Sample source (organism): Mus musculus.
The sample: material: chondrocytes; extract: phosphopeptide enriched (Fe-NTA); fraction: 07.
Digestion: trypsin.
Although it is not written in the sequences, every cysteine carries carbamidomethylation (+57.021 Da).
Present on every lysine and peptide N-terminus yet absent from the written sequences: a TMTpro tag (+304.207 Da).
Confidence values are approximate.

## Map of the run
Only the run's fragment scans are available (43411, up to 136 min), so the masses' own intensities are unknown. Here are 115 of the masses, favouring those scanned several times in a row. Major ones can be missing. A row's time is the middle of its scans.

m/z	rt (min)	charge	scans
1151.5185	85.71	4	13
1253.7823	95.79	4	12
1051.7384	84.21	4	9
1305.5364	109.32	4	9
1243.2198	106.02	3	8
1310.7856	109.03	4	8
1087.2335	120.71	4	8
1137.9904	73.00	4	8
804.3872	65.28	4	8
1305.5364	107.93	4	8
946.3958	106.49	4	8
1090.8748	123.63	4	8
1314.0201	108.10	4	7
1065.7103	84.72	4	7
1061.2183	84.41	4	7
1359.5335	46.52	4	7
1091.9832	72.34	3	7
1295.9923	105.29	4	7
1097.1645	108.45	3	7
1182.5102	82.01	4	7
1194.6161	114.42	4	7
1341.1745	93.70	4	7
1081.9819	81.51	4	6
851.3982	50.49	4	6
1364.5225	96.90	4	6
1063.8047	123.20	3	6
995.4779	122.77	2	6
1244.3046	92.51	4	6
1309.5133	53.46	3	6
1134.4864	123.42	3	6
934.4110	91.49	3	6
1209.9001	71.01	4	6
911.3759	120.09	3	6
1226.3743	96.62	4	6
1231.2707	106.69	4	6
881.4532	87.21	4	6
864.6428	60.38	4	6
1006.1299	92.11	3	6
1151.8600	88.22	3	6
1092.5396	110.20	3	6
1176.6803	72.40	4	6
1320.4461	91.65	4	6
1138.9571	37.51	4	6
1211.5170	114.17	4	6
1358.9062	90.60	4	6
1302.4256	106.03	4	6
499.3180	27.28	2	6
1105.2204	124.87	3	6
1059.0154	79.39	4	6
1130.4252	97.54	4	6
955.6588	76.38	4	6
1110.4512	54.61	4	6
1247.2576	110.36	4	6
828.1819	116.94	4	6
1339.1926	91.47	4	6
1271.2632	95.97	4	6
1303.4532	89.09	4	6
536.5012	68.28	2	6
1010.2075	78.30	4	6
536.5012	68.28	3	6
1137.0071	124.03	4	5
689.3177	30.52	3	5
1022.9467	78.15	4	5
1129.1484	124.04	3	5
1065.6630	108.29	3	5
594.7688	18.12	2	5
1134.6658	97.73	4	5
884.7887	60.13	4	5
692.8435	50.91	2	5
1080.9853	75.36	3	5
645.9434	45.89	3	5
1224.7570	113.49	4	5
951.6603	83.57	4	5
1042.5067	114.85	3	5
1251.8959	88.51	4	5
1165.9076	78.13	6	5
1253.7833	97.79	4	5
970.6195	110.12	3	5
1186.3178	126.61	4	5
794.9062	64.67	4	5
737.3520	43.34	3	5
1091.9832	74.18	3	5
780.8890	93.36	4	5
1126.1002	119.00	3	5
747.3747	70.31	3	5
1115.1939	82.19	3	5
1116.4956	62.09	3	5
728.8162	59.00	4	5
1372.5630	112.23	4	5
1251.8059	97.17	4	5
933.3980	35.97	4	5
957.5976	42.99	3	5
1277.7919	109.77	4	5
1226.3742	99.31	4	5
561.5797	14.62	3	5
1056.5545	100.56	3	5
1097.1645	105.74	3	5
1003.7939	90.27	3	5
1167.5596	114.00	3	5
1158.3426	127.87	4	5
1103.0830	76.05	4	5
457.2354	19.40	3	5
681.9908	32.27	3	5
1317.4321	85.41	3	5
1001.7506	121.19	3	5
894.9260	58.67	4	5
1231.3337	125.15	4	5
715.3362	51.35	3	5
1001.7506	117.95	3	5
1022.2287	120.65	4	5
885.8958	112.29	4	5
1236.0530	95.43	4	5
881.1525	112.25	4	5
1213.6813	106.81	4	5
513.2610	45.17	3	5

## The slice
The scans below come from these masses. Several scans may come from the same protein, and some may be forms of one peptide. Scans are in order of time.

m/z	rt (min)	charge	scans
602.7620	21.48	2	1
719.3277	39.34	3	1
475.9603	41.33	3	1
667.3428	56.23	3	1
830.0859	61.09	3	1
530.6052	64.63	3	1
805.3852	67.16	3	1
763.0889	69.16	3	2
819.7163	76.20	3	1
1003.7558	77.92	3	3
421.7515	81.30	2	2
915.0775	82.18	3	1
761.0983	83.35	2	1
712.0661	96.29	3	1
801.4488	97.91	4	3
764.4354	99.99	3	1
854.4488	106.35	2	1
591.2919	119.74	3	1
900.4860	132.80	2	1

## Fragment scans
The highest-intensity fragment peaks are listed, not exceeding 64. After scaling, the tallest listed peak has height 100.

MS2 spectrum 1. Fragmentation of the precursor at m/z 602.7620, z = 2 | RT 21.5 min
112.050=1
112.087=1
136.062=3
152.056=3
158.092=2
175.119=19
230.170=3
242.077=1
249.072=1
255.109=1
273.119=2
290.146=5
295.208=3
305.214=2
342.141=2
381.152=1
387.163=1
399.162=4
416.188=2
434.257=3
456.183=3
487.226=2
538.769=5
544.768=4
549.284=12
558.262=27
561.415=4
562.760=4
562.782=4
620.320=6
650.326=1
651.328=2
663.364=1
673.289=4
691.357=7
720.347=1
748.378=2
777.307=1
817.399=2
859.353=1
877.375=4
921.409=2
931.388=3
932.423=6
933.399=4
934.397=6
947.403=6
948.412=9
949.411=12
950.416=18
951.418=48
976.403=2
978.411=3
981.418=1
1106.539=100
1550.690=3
Annotated peaks: {"112.087": "immonium R-NH3", "158.092": "y1-NH3", "175.119": "y1", "249.072": "y4-NH3++", "273.119": "y2-NH3", "290.146": "y2", "305.214": "whole tag", "416.188": "y4-H3PO4", "434.257": "b1", "487.226": "y5-H3PO4", "549.284": "b2", "558.262": "y6-H3PO4", "620.320": "b3", "663.364": "a4", "673.289": "y7-H3PO4", "691.357": "b4", "748.378": "b5", "817.399": "b6-H3PO4", "932.423": "b7-H3PO4"}
Proposed sequence: EDAAGS[Phospho]DR
Confidence in the match: 99%
From: E3 ubiquitin-protein ligase RNF139 (Rnf139, Q7TMV1)

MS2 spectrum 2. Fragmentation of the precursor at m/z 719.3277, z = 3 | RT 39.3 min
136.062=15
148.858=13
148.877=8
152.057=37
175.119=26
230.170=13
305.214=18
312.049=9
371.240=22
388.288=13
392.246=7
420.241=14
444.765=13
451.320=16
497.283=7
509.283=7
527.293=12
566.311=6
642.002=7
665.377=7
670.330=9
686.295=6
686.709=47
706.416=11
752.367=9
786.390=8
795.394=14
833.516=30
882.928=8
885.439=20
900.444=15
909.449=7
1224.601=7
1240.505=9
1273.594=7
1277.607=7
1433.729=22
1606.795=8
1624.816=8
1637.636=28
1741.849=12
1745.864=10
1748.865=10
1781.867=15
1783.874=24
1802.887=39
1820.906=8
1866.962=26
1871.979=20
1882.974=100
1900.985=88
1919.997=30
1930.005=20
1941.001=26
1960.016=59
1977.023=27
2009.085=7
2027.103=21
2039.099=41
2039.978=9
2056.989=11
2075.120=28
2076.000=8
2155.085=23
Annotated peaks: -
Proposed sequence: unknown

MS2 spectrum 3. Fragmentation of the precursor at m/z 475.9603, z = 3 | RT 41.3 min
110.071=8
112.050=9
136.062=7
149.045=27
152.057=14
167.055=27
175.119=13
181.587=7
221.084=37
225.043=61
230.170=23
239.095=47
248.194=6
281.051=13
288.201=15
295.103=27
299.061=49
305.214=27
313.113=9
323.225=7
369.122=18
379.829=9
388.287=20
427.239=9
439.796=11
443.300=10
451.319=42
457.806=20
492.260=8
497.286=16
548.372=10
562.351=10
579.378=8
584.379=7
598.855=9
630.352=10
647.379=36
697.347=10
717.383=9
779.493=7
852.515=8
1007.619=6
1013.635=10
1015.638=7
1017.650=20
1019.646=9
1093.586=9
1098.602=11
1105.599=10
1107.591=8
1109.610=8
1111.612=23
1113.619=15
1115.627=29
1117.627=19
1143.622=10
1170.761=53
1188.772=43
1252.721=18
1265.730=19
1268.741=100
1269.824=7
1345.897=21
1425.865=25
Annotated peaks: {"305.214": "whole tag", "451.319": "y1", "562.351": "y2-NH3", "579.378": "y2", "630.352": "b3-NH3", "647.379": "b3", "717.383": "b4-NH3", "779.493": "y4", "1425.865": "parent"}
Proposed sequence: RADSLQK
Confidence in the match: 90%
From: Cytoplasmic aconitate hydratase (Aco1, P28271)

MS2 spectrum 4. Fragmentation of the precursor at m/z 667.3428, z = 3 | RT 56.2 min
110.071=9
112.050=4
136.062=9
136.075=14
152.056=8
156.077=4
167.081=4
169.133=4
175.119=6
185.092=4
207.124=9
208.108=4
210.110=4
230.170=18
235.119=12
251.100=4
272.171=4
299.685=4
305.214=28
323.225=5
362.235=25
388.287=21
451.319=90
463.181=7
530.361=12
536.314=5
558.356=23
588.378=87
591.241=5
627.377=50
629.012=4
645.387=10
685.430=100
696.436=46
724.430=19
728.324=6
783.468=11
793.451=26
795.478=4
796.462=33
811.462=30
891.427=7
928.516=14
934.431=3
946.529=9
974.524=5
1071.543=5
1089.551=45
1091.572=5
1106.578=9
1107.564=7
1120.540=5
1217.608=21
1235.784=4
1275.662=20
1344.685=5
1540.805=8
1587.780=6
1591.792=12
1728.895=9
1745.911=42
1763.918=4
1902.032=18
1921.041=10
Annotated peaks: {"110.071": "immonium H", "136.075": "immonium Y", "167.081": "internal-PS-H2O", "185.092": "internal-PS", "207.124": "internal-PH-CO", "235.119": "internal-PH", "251.100": "internal-SY", "305.214": "whole tag", "362.235": "b1", "451.319": "y1", "463.181": "internal-PSYD", "530.361": "a3", "558.356": "b3", "588.378": "y2", "591.241": "internal-PSYDQ", "627.377": "b4-H3PO4", "685.430": "y3", "724.430": "b5-H3PO4", "795.478": "y4-H2O", "796.462": "y4-NH3", "811.462": "b6-H3PO4", "891.427": "b6-H2O", "928.516": "y5", "974.524": "b7-H3PO4", "1089.551": "b8-H3PO4", "1091.572": "y6", "1217.608": "b9-H3PO4", "1275.662": "y8", "1344.685": "y9-H3PO4", "1540.805": "y11-H3PO4"}
Proposed sequence: GPVS[Phospho]PSYDQPHK
Confidence in the match: 95%
From: Uncharacterized protein C14orf93 homolog (Q8K2W9)

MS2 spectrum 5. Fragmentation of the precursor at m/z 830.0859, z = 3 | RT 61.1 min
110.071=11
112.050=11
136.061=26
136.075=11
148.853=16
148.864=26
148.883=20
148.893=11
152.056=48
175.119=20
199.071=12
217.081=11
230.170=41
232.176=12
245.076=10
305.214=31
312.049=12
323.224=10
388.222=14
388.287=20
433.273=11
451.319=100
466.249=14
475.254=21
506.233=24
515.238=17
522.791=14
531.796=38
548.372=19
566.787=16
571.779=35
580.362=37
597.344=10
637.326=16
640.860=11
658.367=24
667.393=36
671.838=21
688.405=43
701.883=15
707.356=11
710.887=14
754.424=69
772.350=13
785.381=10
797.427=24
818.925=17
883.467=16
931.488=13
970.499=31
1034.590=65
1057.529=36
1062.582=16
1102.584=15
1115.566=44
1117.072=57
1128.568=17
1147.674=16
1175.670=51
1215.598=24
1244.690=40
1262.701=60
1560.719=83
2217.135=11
Annotated peaks: {"199.071": "internal-SE-H2O", "217.081": "internal-SE", "305.214": "whole tag", "388.222": "b5-H3PO4++", "451.319": "y1", "475.254": "b7-H3PO4++", "515.238": "b7-H2O++", "531.796": "b8-H3PO4++", "571.779": "b8-H2O++", "580.362": "y2", "637.326": "b9++", "667.393": "y3", "671.838": "b10-H2O++", "688.405": "b4-H2O", "707.356": "b11-H2O++", "710.887": "b12-H3PO4++", "754.424": "y4", "797.427": "parent-H3PO4+++", "818.925": "b14-H3PO4++", "883.467": "y5", "970.499": "y6", "1057.529": "y7", "1062.582": "b8-H3PO4", "1128.568": "y8", "1175.670": "b9-H3PO4", "1215.598": "y9", "1262.701": "b10-H3PO4"}
Proposed sequence: RTGSS[Phospho]SSILSASSESSEK
Confidence in the match: 45%
Other possibilities: RTGS[Phospho]SSSILSASSESSEK, probability 30%; RTGSSSS[Phospho]ILSASSESSEK, probability 10%; RT[Phospho]GSSSSILSASSESSEK, probability 5%
From: Adenomatous polyposis coli protein (Apc, Q61315)

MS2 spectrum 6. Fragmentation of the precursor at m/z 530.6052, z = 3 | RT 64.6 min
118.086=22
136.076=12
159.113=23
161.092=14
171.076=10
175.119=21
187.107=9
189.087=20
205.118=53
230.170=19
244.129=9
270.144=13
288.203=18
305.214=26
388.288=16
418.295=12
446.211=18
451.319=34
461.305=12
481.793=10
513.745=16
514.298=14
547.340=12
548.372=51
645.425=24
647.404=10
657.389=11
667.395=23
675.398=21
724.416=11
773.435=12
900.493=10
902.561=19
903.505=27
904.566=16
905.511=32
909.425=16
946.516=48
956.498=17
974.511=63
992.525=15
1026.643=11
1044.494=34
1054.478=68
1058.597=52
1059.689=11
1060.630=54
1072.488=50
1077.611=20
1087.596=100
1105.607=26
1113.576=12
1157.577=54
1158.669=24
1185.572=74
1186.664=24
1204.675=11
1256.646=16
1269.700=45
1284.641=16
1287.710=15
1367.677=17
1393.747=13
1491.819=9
Annotated peaks: {"118.086": "y1", "136.076": "immonium Y", "187.107": "y2-H2O", "205.118": "y2", "305.214": "whole tag", "446.211": "b5-H2O++", "667.395": "b3-H3PO4", "724.416": "b4-H3PO4", "909.425": "b5", "974.511": "b6-H3PO4", "1044.494": "a6", "1054.478": "b6-H2O", "1072.488": "b6", "1087.596": "b7-H3PO4", "1157.577": "a7", "1185.572": "b7", "1186.664": "b8-H3PO4", "1256.646": "a8", "1284.641": "b8", "1287.710": "b9-H3PO4", "1367.677": "b9-H2O"}
Proposed sequence: RHS[Phospho]GSYLVTSV
Confidence in the match: 90%
Other possibilities: RHSGS[Phospho]YLVTSV, probability 5%
From: Adenomatous polyposis coli protein (Apc, Q61315)

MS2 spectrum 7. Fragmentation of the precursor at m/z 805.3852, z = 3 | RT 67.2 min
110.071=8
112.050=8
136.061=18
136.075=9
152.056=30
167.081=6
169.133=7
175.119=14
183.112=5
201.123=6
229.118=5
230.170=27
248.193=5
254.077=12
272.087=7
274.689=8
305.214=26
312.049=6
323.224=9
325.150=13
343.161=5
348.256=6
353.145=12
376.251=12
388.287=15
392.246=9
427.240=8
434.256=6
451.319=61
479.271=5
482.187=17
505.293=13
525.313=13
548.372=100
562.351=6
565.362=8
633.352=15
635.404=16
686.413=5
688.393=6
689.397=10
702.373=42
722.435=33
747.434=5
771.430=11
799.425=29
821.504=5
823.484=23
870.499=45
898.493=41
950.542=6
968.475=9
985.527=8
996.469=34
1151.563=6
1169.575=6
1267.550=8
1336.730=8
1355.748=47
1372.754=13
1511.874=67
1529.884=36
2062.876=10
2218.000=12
Annotated peaks: {"201.123": "internal-VE-CO", "229.118": "internal-VE", "274.689": "y2++", "305.214": "whole tag", "348.256": "a1", "376.251": "b1", "451.319": "y1", "505.293": "b2", "525.313": "y7++", "548.372": "y2", "633.352": "b3", "635.404": "y3", "702.373": "b4-H3PO4", "722.435": "y4", "799.425": "b5-H3PO4", "821.504": "y5", "898.493": "b6-H3PO4", "950.542": "y6", "968.475": "a6", "985.527": "b7-H3PO4", "996.469": "b6", "1267.550": "b9-H3PO4"}
Proposed sequence: AEQS[Phospho]PVSS[Phospho]DVEVSSPK
Confidence in the match: 95%
From: Zinc finger protein 423 (Znf423, Q80TS5)

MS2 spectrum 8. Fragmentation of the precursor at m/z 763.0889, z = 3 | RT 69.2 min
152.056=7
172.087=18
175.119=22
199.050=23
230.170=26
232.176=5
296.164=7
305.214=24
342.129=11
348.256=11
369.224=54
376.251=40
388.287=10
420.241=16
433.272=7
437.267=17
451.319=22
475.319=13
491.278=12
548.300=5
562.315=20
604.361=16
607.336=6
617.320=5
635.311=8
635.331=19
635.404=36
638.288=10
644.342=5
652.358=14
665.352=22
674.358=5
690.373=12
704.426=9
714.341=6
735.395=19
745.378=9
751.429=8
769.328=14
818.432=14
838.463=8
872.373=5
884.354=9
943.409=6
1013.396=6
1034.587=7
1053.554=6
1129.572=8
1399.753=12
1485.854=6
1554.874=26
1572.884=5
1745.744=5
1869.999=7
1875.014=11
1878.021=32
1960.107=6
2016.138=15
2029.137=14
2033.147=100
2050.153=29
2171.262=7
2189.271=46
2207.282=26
Annotated peaks: {"305.214": "whole tag", "348.256": "a1", "376.251": "b1", "451.319": "y1", "475.319": "b2", "604.361": "b3", "635.404": "y3", "704.426": "y4-H3PO4", "751.429": "b4", "838.463": "b5", "1053.554": "b8", "1485.854": "b9", "1554.874": "b10-H3PO4"}
Proposed sequence: AVEFSSGAKS[Phospho]PSK
Confidence in the match: 98%
From: Adenomatous polyposis coli protein (Apc, Q61315)

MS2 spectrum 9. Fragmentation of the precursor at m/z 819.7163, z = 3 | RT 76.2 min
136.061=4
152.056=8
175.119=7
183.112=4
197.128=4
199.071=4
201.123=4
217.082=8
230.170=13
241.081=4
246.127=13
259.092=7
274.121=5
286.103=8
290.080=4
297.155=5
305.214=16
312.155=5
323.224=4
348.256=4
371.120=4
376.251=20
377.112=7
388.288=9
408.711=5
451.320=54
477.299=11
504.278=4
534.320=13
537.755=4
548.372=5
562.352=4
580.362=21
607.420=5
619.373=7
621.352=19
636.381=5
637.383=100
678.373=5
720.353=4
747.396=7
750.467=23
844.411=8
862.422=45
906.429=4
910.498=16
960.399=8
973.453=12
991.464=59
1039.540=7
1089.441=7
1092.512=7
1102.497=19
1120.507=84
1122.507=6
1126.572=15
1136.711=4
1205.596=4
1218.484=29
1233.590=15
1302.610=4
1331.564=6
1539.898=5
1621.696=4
Annotated peaks: {"183.112": "internal-IS-H2O", "199.071": "internal-SE-H2O", "201.123": "internal-IS", "217.082": "internal-SE", "241.081": "internal-EE-H2O", "246.127": "internal-CL-CO", "259.092": "internal-EE", "274.121": "internal-CL", "290.080": "internal-EC", "305.214": "whole tag", "348.256": "a1", "376.251": "b1", "377.112": "internal-SEC", "451.320": "y1", "477.299": "b2", "534.320": "b3", "562.352": "y2-H2O", "580.362": "y2", "619.373": "y3-H2O", "621.352": "b4", "637.383": "y3", "678.373": "b5", "747.396": "b6-H3PO4", "750.467": "y4", "862.422": "b7-H3PO4", "910.498": "y5", "960.399": "b7", "991.464": "b8-H3PO4", "1039.540": "y6", "1089.441": "b8", "1120.507": "b9-H3PO4", "1126.572": "y7", "1218.484": "b9", "1233.590": "b10-H3PO4", "1331.564": "b10"}
Proposed sequence: ATGSGS[Phospho]DEEISECLGEK
Confidence in the match: 99%
From: Centrosome-associated protein 350 (Cep350, E9Q309)

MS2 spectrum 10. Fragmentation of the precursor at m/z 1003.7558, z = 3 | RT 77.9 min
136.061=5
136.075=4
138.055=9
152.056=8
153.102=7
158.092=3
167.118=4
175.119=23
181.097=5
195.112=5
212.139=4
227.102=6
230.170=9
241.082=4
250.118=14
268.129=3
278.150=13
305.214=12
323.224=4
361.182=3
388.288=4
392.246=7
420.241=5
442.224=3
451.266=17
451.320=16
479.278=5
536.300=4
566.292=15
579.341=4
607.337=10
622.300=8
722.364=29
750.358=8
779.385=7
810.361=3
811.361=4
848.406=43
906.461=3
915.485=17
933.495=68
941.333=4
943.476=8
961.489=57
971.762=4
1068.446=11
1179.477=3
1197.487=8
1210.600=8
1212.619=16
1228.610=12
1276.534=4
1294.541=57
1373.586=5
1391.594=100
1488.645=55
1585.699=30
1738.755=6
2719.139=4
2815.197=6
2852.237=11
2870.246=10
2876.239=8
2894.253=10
Annotated peaks: {"136.075": "immonium Y", "158.092": "y1-NH3", "167.118": "internal-PP-CO", "175.119": "y1", "195.112": "internal-PP", "227.102": "internal-PE", "305.214": "whole tag", "392.246": "b1", "451.266": "y3", "479.278": "b2", "536.300": "b3", "566.292": "y4", "579.341": "a4", "607.337": "b4", "722.364": "b5", "779.385": "b6", "810.361": "y6", "848.406": "b7-H3PO4", "961.489": "b8-H3PO4", "1068.446": "y8", "1179.477": "y9-H2O", "1197.487": "y9", "1276.534": "y10-H2O", "1294.541": "y10", "1373.586": "y11-H2O", "1391.594": "y11", "1488.645": "y12", "1585.699": "y13"}
Proposed sequence: SSGADGS[Phospho]LPST[Phospho]PPPPEEEEDDLYR
Confidence in the match: 70%
Other possibilities: SSGADGS[Phospho]LPS[Phospho]TPPPPEEEEDDLYR, probability 25%
From: Induced myeloid leukemia cell differentiation protein Mcl-1 homolog (Mcl1, P97287)

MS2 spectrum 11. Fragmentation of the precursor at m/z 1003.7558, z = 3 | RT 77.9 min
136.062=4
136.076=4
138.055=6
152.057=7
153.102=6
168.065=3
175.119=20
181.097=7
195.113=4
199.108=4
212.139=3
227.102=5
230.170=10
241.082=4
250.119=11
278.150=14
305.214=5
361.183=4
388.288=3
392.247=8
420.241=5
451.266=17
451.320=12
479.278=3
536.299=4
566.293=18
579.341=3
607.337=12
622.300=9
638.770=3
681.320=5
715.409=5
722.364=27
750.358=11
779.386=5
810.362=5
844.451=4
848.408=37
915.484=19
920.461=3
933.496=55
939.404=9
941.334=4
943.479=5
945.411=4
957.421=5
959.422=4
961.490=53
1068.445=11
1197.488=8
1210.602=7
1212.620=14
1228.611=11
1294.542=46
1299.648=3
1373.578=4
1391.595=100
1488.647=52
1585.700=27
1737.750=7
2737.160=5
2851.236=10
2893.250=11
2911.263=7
Annotated peaks: {"136.076": "immonium Y", "175.119": "y1", "195.113": "internal-PP", "199.108": "internal-PE-CO", "227.102": "internal-PE", "305.214": "whole tag", "392.247": "b1", "451.266": "y3", "479.278": "b2", "536.299": "b3", "566.293": "y4", "579.341": "a4", "607.337": "b4", "638.770": "y10-H2O++", "681.320": "y5", "722.364": "b5", "779.386": "b6", "810.362": "y6", "848.408": "b7-H3PO4", "939.404": "y7", "961.490": "b8-H3PO4", "1068.445": "y8", "1197.488": "y9", "1294.542": "y10", "1373.578": "y11-H2O", "1391.595": "y11", "1488.647": "y12", "1585.700": "y13", "2737.160": "b23-H3PO4"}
Proposed sequence: SSGADGS[Phospho]LPST[Phospho]PPPPEEEEDDLYR
Confidence in the match: 70%
Other possibilities: SSGADGS[Phospho]LPS[Phospho]TPPPPEEEEDDLYR, probability 25%
From: Induced myeloid leukemia cell differentiation protein Mcl-1 homolog (Mcl1, P97287)

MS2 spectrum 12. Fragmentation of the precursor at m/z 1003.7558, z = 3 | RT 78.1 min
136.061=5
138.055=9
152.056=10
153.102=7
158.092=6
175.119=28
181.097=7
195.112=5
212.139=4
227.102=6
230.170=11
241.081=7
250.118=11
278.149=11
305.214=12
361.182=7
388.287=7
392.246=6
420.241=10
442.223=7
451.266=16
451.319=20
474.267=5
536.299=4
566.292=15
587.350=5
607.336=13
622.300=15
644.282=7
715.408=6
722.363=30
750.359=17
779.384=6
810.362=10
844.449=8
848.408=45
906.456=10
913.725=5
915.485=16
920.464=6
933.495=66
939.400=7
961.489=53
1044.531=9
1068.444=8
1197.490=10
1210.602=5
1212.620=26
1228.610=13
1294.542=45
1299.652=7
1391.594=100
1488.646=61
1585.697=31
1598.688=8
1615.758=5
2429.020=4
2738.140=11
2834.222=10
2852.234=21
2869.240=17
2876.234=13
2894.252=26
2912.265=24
Annotated peaks: {"158.092": "y1-NH3", "175.119": "y1", "195.112": "internal-PP", "227.102": "internal-PE", "305.214": "whole tag", "392.246": "b1", "451.266": "y3", "536.299": "b3", "566.292": "y4", "607.336": "b4", "722.363": "b5", "779.384": "b6", "810.362": "y6", "848.408": "b7-H3PO4", "939.400": "y7", "961.489": "b8-H3PO4", "1068.444": "y8", "1197.490": "y9", "1294.542": "y10", "1391.594": "y11", "1488.646": "y12", "1585.697": "y13"}
Proposed sequence: SSGADGS[Phospho]LPST[Phospho]PPPPEEEEDDLYR
Confidence in the match: 65%
Other possibilities: SSGADGS[Phospho]LPS[Phospho]TPPPPEEEEDDLYR, probability 30%
From: Induced myeloid leukemia cell differentiation protein Mcl-1 homolog (Mcl1, P97287)

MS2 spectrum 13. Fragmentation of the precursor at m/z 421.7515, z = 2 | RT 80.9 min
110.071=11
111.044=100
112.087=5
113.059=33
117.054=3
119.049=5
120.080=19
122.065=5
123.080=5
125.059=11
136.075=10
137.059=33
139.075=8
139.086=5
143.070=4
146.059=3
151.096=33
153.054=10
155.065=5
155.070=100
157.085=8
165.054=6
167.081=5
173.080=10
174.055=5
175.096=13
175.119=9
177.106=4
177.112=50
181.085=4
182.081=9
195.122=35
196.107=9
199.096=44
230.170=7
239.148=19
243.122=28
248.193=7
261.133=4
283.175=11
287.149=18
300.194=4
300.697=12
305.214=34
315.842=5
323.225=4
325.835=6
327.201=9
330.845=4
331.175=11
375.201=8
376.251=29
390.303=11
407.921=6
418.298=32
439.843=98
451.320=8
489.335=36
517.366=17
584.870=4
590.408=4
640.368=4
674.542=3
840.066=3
Annotated peaks: -
Proposed sequence: not identified

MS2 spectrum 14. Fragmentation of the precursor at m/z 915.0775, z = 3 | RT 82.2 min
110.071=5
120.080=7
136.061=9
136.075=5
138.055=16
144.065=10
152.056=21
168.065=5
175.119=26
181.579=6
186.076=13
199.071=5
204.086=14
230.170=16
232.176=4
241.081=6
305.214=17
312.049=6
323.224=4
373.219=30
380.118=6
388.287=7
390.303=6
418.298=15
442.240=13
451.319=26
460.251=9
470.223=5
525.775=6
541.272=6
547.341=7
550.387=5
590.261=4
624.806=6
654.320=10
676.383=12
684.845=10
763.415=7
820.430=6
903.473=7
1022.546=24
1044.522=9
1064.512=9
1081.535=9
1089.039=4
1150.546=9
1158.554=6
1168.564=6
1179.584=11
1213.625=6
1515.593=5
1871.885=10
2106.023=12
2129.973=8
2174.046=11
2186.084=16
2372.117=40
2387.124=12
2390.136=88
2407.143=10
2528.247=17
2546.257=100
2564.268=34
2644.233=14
Annotated peaks: {"120.080": "immonium F", "175.119": "y1", "305.214": "whole tag", "373.219": "y3", "390.303": "a1", "418.298": "b1", "442.240": "y4-H3PO4", "541.272": "y10-H3PO4++", "547.341": "b2", "590.261": "y10++", "654.320": "y6-H3PO4", "676.383": "b3", "684.845": "y13-H3PO4++", "763.415": "b4", "903.473": "b6-H3PO4", "1081.535": "y10-H3PO4", "1168.564": "y11-H3PO4", "1179.584": "b8-H3PO4", "2106.023": "b17-H3PO4"}
Proposed sequence: LEESAS[Phospho]FESLSPSSRPDS[Phospho]PTR
Confidence in the match: 80%
Other possibilities: LEESAS[Phospho]FESLSPS[Phospho]SRPDSPTR, probability 5%; LEESAS[Phospho]FESLSPSS[Phospho]RPDSPTR, probability 5%; LEES[Phospho]ASFESLSPSSRPDS[Phospho]PTR, probability 5%
From: Adenomatous polyposis coli protein (Apc, Q61315)

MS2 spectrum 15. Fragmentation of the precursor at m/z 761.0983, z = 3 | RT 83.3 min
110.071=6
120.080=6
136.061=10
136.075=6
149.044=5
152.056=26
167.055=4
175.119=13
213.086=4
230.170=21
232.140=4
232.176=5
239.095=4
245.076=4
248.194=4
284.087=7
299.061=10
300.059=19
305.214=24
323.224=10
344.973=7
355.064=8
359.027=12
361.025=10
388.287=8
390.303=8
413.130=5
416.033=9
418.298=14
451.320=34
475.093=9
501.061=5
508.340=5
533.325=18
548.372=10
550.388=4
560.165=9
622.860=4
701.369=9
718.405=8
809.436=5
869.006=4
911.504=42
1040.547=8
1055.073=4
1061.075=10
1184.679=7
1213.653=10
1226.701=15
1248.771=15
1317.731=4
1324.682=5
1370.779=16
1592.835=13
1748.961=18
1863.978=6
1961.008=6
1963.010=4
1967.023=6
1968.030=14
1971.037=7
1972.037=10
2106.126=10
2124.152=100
Annotated peaks: {"120.080": "immonium F", "175.119": "y1", "232.140": "y2", "305.214": "whole tag", "390.303": "a1", "418.298": "b1", "533.325": "b2", "701.369": "y7", "809.436": "b4", "869.006": "b10++", "911.504": "y9", "1040.547": "y10", "1370.779": "b6", "1748.961": "y13", "1863.978": "y14"}
Proposed sequence: IDFEKEPLGVNAQGR
Confidence in the match: 99%
From: Cytoplasmic aconitate hydratase (Aco1, P28271)

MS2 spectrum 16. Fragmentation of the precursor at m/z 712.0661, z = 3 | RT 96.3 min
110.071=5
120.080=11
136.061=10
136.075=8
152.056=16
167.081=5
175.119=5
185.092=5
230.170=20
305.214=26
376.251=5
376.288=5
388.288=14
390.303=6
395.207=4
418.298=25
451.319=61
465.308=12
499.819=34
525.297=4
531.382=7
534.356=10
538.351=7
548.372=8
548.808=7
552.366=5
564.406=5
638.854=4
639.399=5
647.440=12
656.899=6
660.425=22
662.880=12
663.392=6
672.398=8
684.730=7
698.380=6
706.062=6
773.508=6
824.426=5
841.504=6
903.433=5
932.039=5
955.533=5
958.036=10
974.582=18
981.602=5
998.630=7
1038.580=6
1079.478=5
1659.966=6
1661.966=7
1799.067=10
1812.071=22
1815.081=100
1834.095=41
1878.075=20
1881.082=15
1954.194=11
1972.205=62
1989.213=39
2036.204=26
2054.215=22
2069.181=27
Annotated peaks: {"305.214": "whole tag", "390.303": "a1", "418.298": "b1", "451.319": "y1", "465.308": "b5++", "499.819": "b6-H3PO4++", "531.382": "b2", "534.356": "y2-CH4SO", "548.808": "b6++", "638.854": "b8-H2O++", "647.440": "y3-CH4SO", "660.425": "b3", "663.392": "b9-H3PO4++", "706.062": "parent-H2O+++", "773.508": "b4", "974.582": "y6-CH4SO", "998.630": "b6-H3PO4", "1038.580": "y6"}
Proposed sequence: LLELRS[Phospho]PTELM[Oxidation]K
Confidence in the match: 98%
From: Centrosome-associated protein 350 (Cep350, E9Q309)

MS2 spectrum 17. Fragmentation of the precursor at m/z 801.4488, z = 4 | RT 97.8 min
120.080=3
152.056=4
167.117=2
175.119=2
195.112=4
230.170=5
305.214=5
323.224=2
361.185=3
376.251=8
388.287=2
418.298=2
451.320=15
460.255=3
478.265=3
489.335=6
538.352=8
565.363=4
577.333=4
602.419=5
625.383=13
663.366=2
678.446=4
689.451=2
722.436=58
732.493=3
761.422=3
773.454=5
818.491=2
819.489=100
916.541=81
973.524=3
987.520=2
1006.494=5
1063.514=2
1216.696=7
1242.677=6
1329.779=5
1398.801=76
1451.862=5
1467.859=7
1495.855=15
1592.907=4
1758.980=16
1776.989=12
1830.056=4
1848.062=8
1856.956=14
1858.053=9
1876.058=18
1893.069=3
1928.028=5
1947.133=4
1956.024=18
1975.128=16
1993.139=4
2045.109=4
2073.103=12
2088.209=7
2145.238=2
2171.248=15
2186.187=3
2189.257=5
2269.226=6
Annotated peaks: {"167.117": "internal-PP-CO", "195.112": "internal-PP", "305.214": "whole tag", "376.251": "b1", "451.320": "y1", "478.265": "internal-PPPSV", "489.335": "b2", "538.352": "y2", "577.333": "internal-PPPSVV", "602.419": "b3", "625.383": "y3", "689.451": "b4", "722.436": "y4", "818.491": "b5", "819.489": "y5", "916.541": "y6", "987.520": "b15++", "1216.696": "b8", "1329.779": "b9", "1398.801": "b10-H3PO4", "1495.855": "b11-H3PO4", "1592.907": "b12-H3PO4", "1776.989": "b14-H3PO4", "1856.956": "b14-H2O", "1876.058": "b15-H3PO4", "1956.024": "b15-H2O", "1975.128": "b16-H3PO4", "2045.109": "a16", "2073.103": "b16", "2088.209": "b17-H3PO4", "2186.187": "b17", "2189.257": "b18-H3PO4", "2269.226": "b18-H2O"}
Proposed sequence: AILSEQNRIS[Phospho]PPPSVVLTPPPSSK
Confidence in the match: 98%
From: G1/S-specific cyclin-E1 (Ccne1, Q61457)

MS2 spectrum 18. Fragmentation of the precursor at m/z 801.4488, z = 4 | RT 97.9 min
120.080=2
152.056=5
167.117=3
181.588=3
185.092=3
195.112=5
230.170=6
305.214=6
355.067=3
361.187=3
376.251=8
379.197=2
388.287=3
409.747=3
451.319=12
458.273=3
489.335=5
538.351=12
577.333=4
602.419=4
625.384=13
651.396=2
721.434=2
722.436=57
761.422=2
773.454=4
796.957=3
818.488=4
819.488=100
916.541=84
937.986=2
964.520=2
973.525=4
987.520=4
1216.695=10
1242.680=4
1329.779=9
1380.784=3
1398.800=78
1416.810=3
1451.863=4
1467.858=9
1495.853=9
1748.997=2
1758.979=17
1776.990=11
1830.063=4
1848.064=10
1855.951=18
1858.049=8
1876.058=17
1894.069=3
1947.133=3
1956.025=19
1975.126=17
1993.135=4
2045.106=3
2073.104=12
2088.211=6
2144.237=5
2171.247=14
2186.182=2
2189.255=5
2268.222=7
Same precursor as scan 17 and at about the same time. The peaks in common include scan 17's b16, b17, y1, y2, y3, y4, y5 and y6.
Annotated peaks: {"167.117": "internal-PP-CO", "185.092": "internal-PS", "195.112": "internal-PP", "305.214": "whole tag", "376.251": "b1", "379.197": "internal-PPPS", "451.319": "y1", "489.335": "b2", "538.351": "y2", "577.333": "internal-PPPSVV", "602.419": "b3", "625.384": "y3", "722.436": "y4", "818.488": "b5", "819.488": "y5", "916.541": "y6", "937.986": "b14++", "987.520": "b15++", "1216.695": "b8", "1329.779": "b9", "1398.800": "b10-H3PO4", "1495.853": "b11-H3PO4", "1776.990": "b14-H3PO4", "1876.058": "b15-H3PO4", "1956.025": "b15-H2O", "1975.126": "b16-H3PO4", "2045.106": "a16", "2073.104": "b16", "2088.211": "b17-H3PO4", "2186.182": "b17", "2189.255": "b18-H3PO4"}
Proposed sequence: AILSEQNRIS[Phospho]PPPSVVLTPPPSSK
Confidence in the match: 95%
From: G1/S-specific cyclin-E1 (Ccne1, Q61457)

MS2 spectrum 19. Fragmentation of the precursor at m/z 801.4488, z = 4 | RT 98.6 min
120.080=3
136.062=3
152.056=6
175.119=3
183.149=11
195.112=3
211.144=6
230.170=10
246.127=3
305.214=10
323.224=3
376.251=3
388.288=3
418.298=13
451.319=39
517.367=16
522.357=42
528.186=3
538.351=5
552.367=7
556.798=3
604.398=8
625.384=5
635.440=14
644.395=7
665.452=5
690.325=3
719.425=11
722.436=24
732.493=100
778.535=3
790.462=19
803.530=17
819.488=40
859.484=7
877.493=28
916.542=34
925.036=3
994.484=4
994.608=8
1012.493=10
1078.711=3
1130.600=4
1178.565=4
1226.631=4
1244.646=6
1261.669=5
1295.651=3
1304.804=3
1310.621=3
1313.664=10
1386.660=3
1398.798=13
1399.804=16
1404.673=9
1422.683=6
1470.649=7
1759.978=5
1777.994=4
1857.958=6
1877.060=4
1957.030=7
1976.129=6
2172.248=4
Annotated peaks: {"305.214": "whole tag", "376.251": "b1", "451.319": "y1", "538.351": "y2", "625.384": "y3", "722.436": "y4", "819.488": "y5", "916.542": "y6", "1398.798": "b10-H3PO4", "1399.804": "b10-H3PO4 iso1"}
Proposed sequence: AILSEQNRIS[Phospho]PPPSVVLTPPPSSK
Confidence in the match: 40%
Other possibilities: AILSEQNRISPPPSVVLT[Phospho]PPPSSK, probability 30%; AILS[Phospho]EQNRISPPPSVVLTPPPSSK, probability 10%; AILSEQNRISPPPS[Phospho]VVLTPPPSSK, probability 10%
From: G1/S-specific cyclin-E1 (Ccne1, Q61457)

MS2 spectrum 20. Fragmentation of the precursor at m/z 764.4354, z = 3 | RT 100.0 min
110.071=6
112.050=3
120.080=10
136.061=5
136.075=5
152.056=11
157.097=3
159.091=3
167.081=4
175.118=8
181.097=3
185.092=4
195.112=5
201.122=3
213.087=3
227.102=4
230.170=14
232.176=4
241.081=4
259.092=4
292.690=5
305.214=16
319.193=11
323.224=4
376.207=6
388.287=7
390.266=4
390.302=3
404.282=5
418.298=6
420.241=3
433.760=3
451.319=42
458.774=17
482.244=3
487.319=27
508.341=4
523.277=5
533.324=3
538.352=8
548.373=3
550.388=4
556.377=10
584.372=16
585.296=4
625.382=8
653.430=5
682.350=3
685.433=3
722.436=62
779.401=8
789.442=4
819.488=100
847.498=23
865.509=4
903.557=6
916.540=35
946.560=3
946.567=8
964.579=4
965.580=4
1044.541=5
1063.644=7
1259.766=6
Against scan 17, this peptide measures about 911.48 Da lighter. The peaks in common include that scan's y1, y2, y3, y4, y5 and y6. Moved by the same mass: that scan's b9 to 418.298 (b1 here).
Annotated peaks: {"157.097": "internal-PS-CO", "167.081": "internal-PS-H2O", "185.092": "internal-PS", "195.112": "internal-PP", "305.214": "whole tag", "390.302": "a1", "418.298": "b1", "451.319": "y1", "458.774": "y6++", "487.319": "b2-H3PO4", "538.352": "y2", "584.372": "b3-H3PO4", "585.296": "b2", "625.382": "y3", "682.350": "b3", "722.436": "y4", "779.401": "b4", "819.488": "y5", "865.509": "b6-H3PO4", "916.540": "y6", "964.579": "b7-H3PO4", "965.580": "b7-H3PO4 iso1", "1044.541": "b7-H2O", "1063.644": "b8-H3PO4"}
Proposed sequence: IS[Phospho]PPPSVVLTPPPSSK
Confidence in the match: 99%
From: G1/S-specific cyclin-E1 (Ccne1, Q61457)

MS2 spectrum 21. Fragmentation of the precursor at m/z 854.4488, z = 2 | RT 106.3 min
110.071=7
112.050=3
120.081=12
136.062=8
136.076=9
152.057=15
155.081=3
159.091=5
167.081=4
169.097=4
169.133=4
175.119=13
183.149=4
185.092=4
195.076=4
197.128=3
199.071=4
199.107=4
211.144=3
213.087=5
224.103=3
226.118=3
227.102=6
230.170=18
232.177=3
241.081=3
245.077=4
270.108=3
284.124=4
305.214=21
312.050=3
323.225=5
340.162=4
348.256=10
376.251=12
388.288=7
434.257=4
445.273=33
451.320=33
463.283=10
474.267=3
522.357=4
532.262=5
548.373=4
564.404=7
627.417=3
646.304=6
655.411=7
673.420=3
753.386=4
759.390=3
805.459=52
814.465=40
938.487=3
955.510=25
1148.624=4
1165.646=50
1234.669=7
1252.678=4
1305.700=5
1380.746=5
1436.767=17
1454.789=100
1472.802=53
Annotated peaks: {"159.091": "immonium W", "175.119": "y1", "305.214": "whole tag", "348.256": "a1", "376.251": "b1", "445.273": "b2-H3PO4", "532.262": "y4", "646.304": "y5", "655.411": "b4-H3PO4", "753.386": "b4", "759.390": "y6", "805.459": "parent-H3PO4++", "938.487": "y8-NH3", "955.510": "y8", "1148.624": "y10-NH3", "1165.646": "y10", "1234.669": "y11-H3PO4"}
Proposed sequence: AS[Phospho]PLPVLNWGNR
Confidence in the match: 99%
From: G1/S-specific cyclin-E1 (Ccne1, Q61457)

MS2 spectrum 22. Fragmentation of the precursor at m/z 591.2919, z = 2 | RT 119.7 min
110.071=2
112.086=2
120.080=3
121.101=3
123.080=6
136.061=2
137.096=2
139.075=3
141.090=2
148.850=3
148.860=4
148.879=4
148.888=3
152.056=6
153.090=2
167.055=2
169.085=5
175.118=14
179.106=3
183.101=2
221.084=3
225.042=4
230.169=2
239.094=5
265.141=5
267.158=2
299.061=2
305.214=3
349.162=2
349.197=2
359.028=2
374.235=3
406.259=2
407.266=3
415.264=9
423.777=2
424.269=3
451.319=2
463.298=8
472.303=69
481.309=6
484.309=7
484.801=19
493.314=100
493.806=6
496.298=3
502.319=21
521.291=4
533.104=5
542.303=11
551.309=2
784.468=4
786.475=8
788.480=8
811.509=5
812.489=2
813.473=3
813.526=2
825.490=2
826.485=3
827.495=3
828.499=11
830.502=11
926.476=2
Annotated peaks: -
Proposed sequence: unassigned

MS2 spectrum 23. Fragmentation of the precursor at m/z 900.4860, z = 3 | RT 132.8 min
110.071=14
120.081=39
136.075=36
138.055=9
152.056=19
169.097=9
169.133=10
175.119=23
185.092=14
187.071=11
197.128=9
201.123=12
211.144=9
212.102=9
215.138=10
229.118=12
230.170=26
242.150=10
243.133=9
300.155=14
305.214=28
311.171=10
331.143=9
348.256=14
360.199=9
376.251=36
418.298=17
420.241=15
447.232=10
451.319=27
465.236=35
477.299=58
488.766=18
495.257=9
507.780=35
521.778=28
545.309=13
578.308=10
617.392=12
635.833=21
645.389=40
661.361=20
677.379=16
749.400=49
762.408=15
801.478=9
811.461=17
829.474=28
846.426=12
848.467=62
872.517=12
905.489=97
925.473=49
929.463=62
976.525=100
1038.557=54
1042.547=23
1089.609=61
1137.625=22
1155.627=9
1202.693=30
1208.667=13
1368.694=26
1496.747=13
Annotated peaks: {"136.075": "immonium Y", "175.119": "y1", "197.128": "internal-TI-H2O", "201.123": "internal-IS", "215.138": "internal-TI", "242.150": "internal-IQ", "305.214": "whole tag", "331.143": "internal-CAV", "360.199": "y3", "418.298": "b1", "447.232": "y4", "661.361": "y6", "749.400": "b4", "762.408": "y7", "848.467": "b5", "905.489": "b6", "925.473": "y8", "976.525": "b7", "1038.557": "y9", "1089.609": "b8", "1137.625": "y10", "1202.693": "b9", "1208.667": "y11", "1368.694": "y12", "1496.747": "y13"}
Proposed sequence: LSEDVGALIQCAVLYTTISGQR with an M+1 precursor
Confidence in the match: 99%
From: SEC24 homolog D, COPII coat complex component (Sec24d, Q6NXL1)

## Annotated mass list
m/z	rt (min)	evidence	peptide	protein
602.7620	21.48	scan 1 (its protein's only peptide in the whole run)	EDAAGS[Phospho]DR	Rnf139 (rests on one peptide)
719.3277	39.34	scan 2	unknown	-
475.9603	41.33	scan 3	RADSLQK	Aco1
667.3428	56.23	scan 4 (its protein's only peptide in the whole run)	GPVS[Phospho]PSYDQPHK	Uncharacterized protein C14orf93 homolog (Q8K2W9) (rests on one peptide)
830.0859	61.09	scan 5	RTGSS[Phospho]SSILSASSESSEK (site uncertain)	Apc
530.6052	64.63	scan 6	RHS[Phospho]GSYLVTSV (site uncertain)	Apc
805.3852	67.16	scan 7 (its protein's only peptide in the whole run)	AEQS[Phospho]PVSS[Phospho]DVEVSSPK	Znf423 (rests on one peptide)
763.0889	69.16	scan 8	AVEFSSGAKS[Phospho]PSK	Apc
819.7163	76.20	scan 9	ATGSGS[Phospho]DEEISECLGEK	Cep350
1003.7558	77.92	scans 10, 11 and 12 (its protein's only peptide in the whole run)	SSGADGS[Phospho]LPST[Phospho]PPPPEEEEDDLYR (site uncertain)	Mcl1 (rests on one peptide)
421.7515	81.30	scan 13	unknown	-
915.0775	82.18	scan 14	LEESAS[Phospho]FESLSPSSRPDS[Phospho]PTR (site uncertain)	Apc
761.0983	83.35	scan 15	IDFEKEPLGVNAQGR	Aco1
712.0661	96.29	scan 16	LLELRS[Phospho]PTELM[Oxidation]K	Cep350
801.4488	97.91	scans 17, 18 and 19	AILSEQNRIS[Phospho]PPPSVVLTPPPSSK	Ccne1
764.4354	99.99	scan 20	IS[Phospho]PPPSVVLTPPPSSK	Ccne1
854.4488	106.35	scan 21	AS[Phospho]PLPVLNWGNR	Ccne1
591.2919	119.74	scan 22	unknown	-
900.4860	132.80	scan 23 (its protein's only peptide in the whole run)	LSEDVGALIQCAVLYTTISGQR with an M+1 precursor	Sec24d (rests on one peptide)

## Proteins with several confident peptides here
- Scans 3 and 15: 2 peptides of Cytoplasmic aconitate hydratase (Aco1, P28271). These scans cover residues 135-141 and 568-582 of its 889 residues.
- Scans 5, 6, 8 and 14: 4 peptides of Adenomatous polyposis coli protein (Apc, Q61315). These scans cover residues 1350-1362, 2456-2476, 2566-2583 and 2835-2845 of its 2845 residues.
- Scans 9 and 16: 2 peptides of Centrosome-associated protein 350 (Cep350, E9Q309). These scans cover residues 2416-2432 and 2445-2456 of its 3095 residues.
- Scans 17, 18, 19, 20 and 21: 3 peptides of G1/S-specific cyclin-E1 (Ccne1, Q61457). These scans cover residues 100-111 and 376-399 of its 408 residues.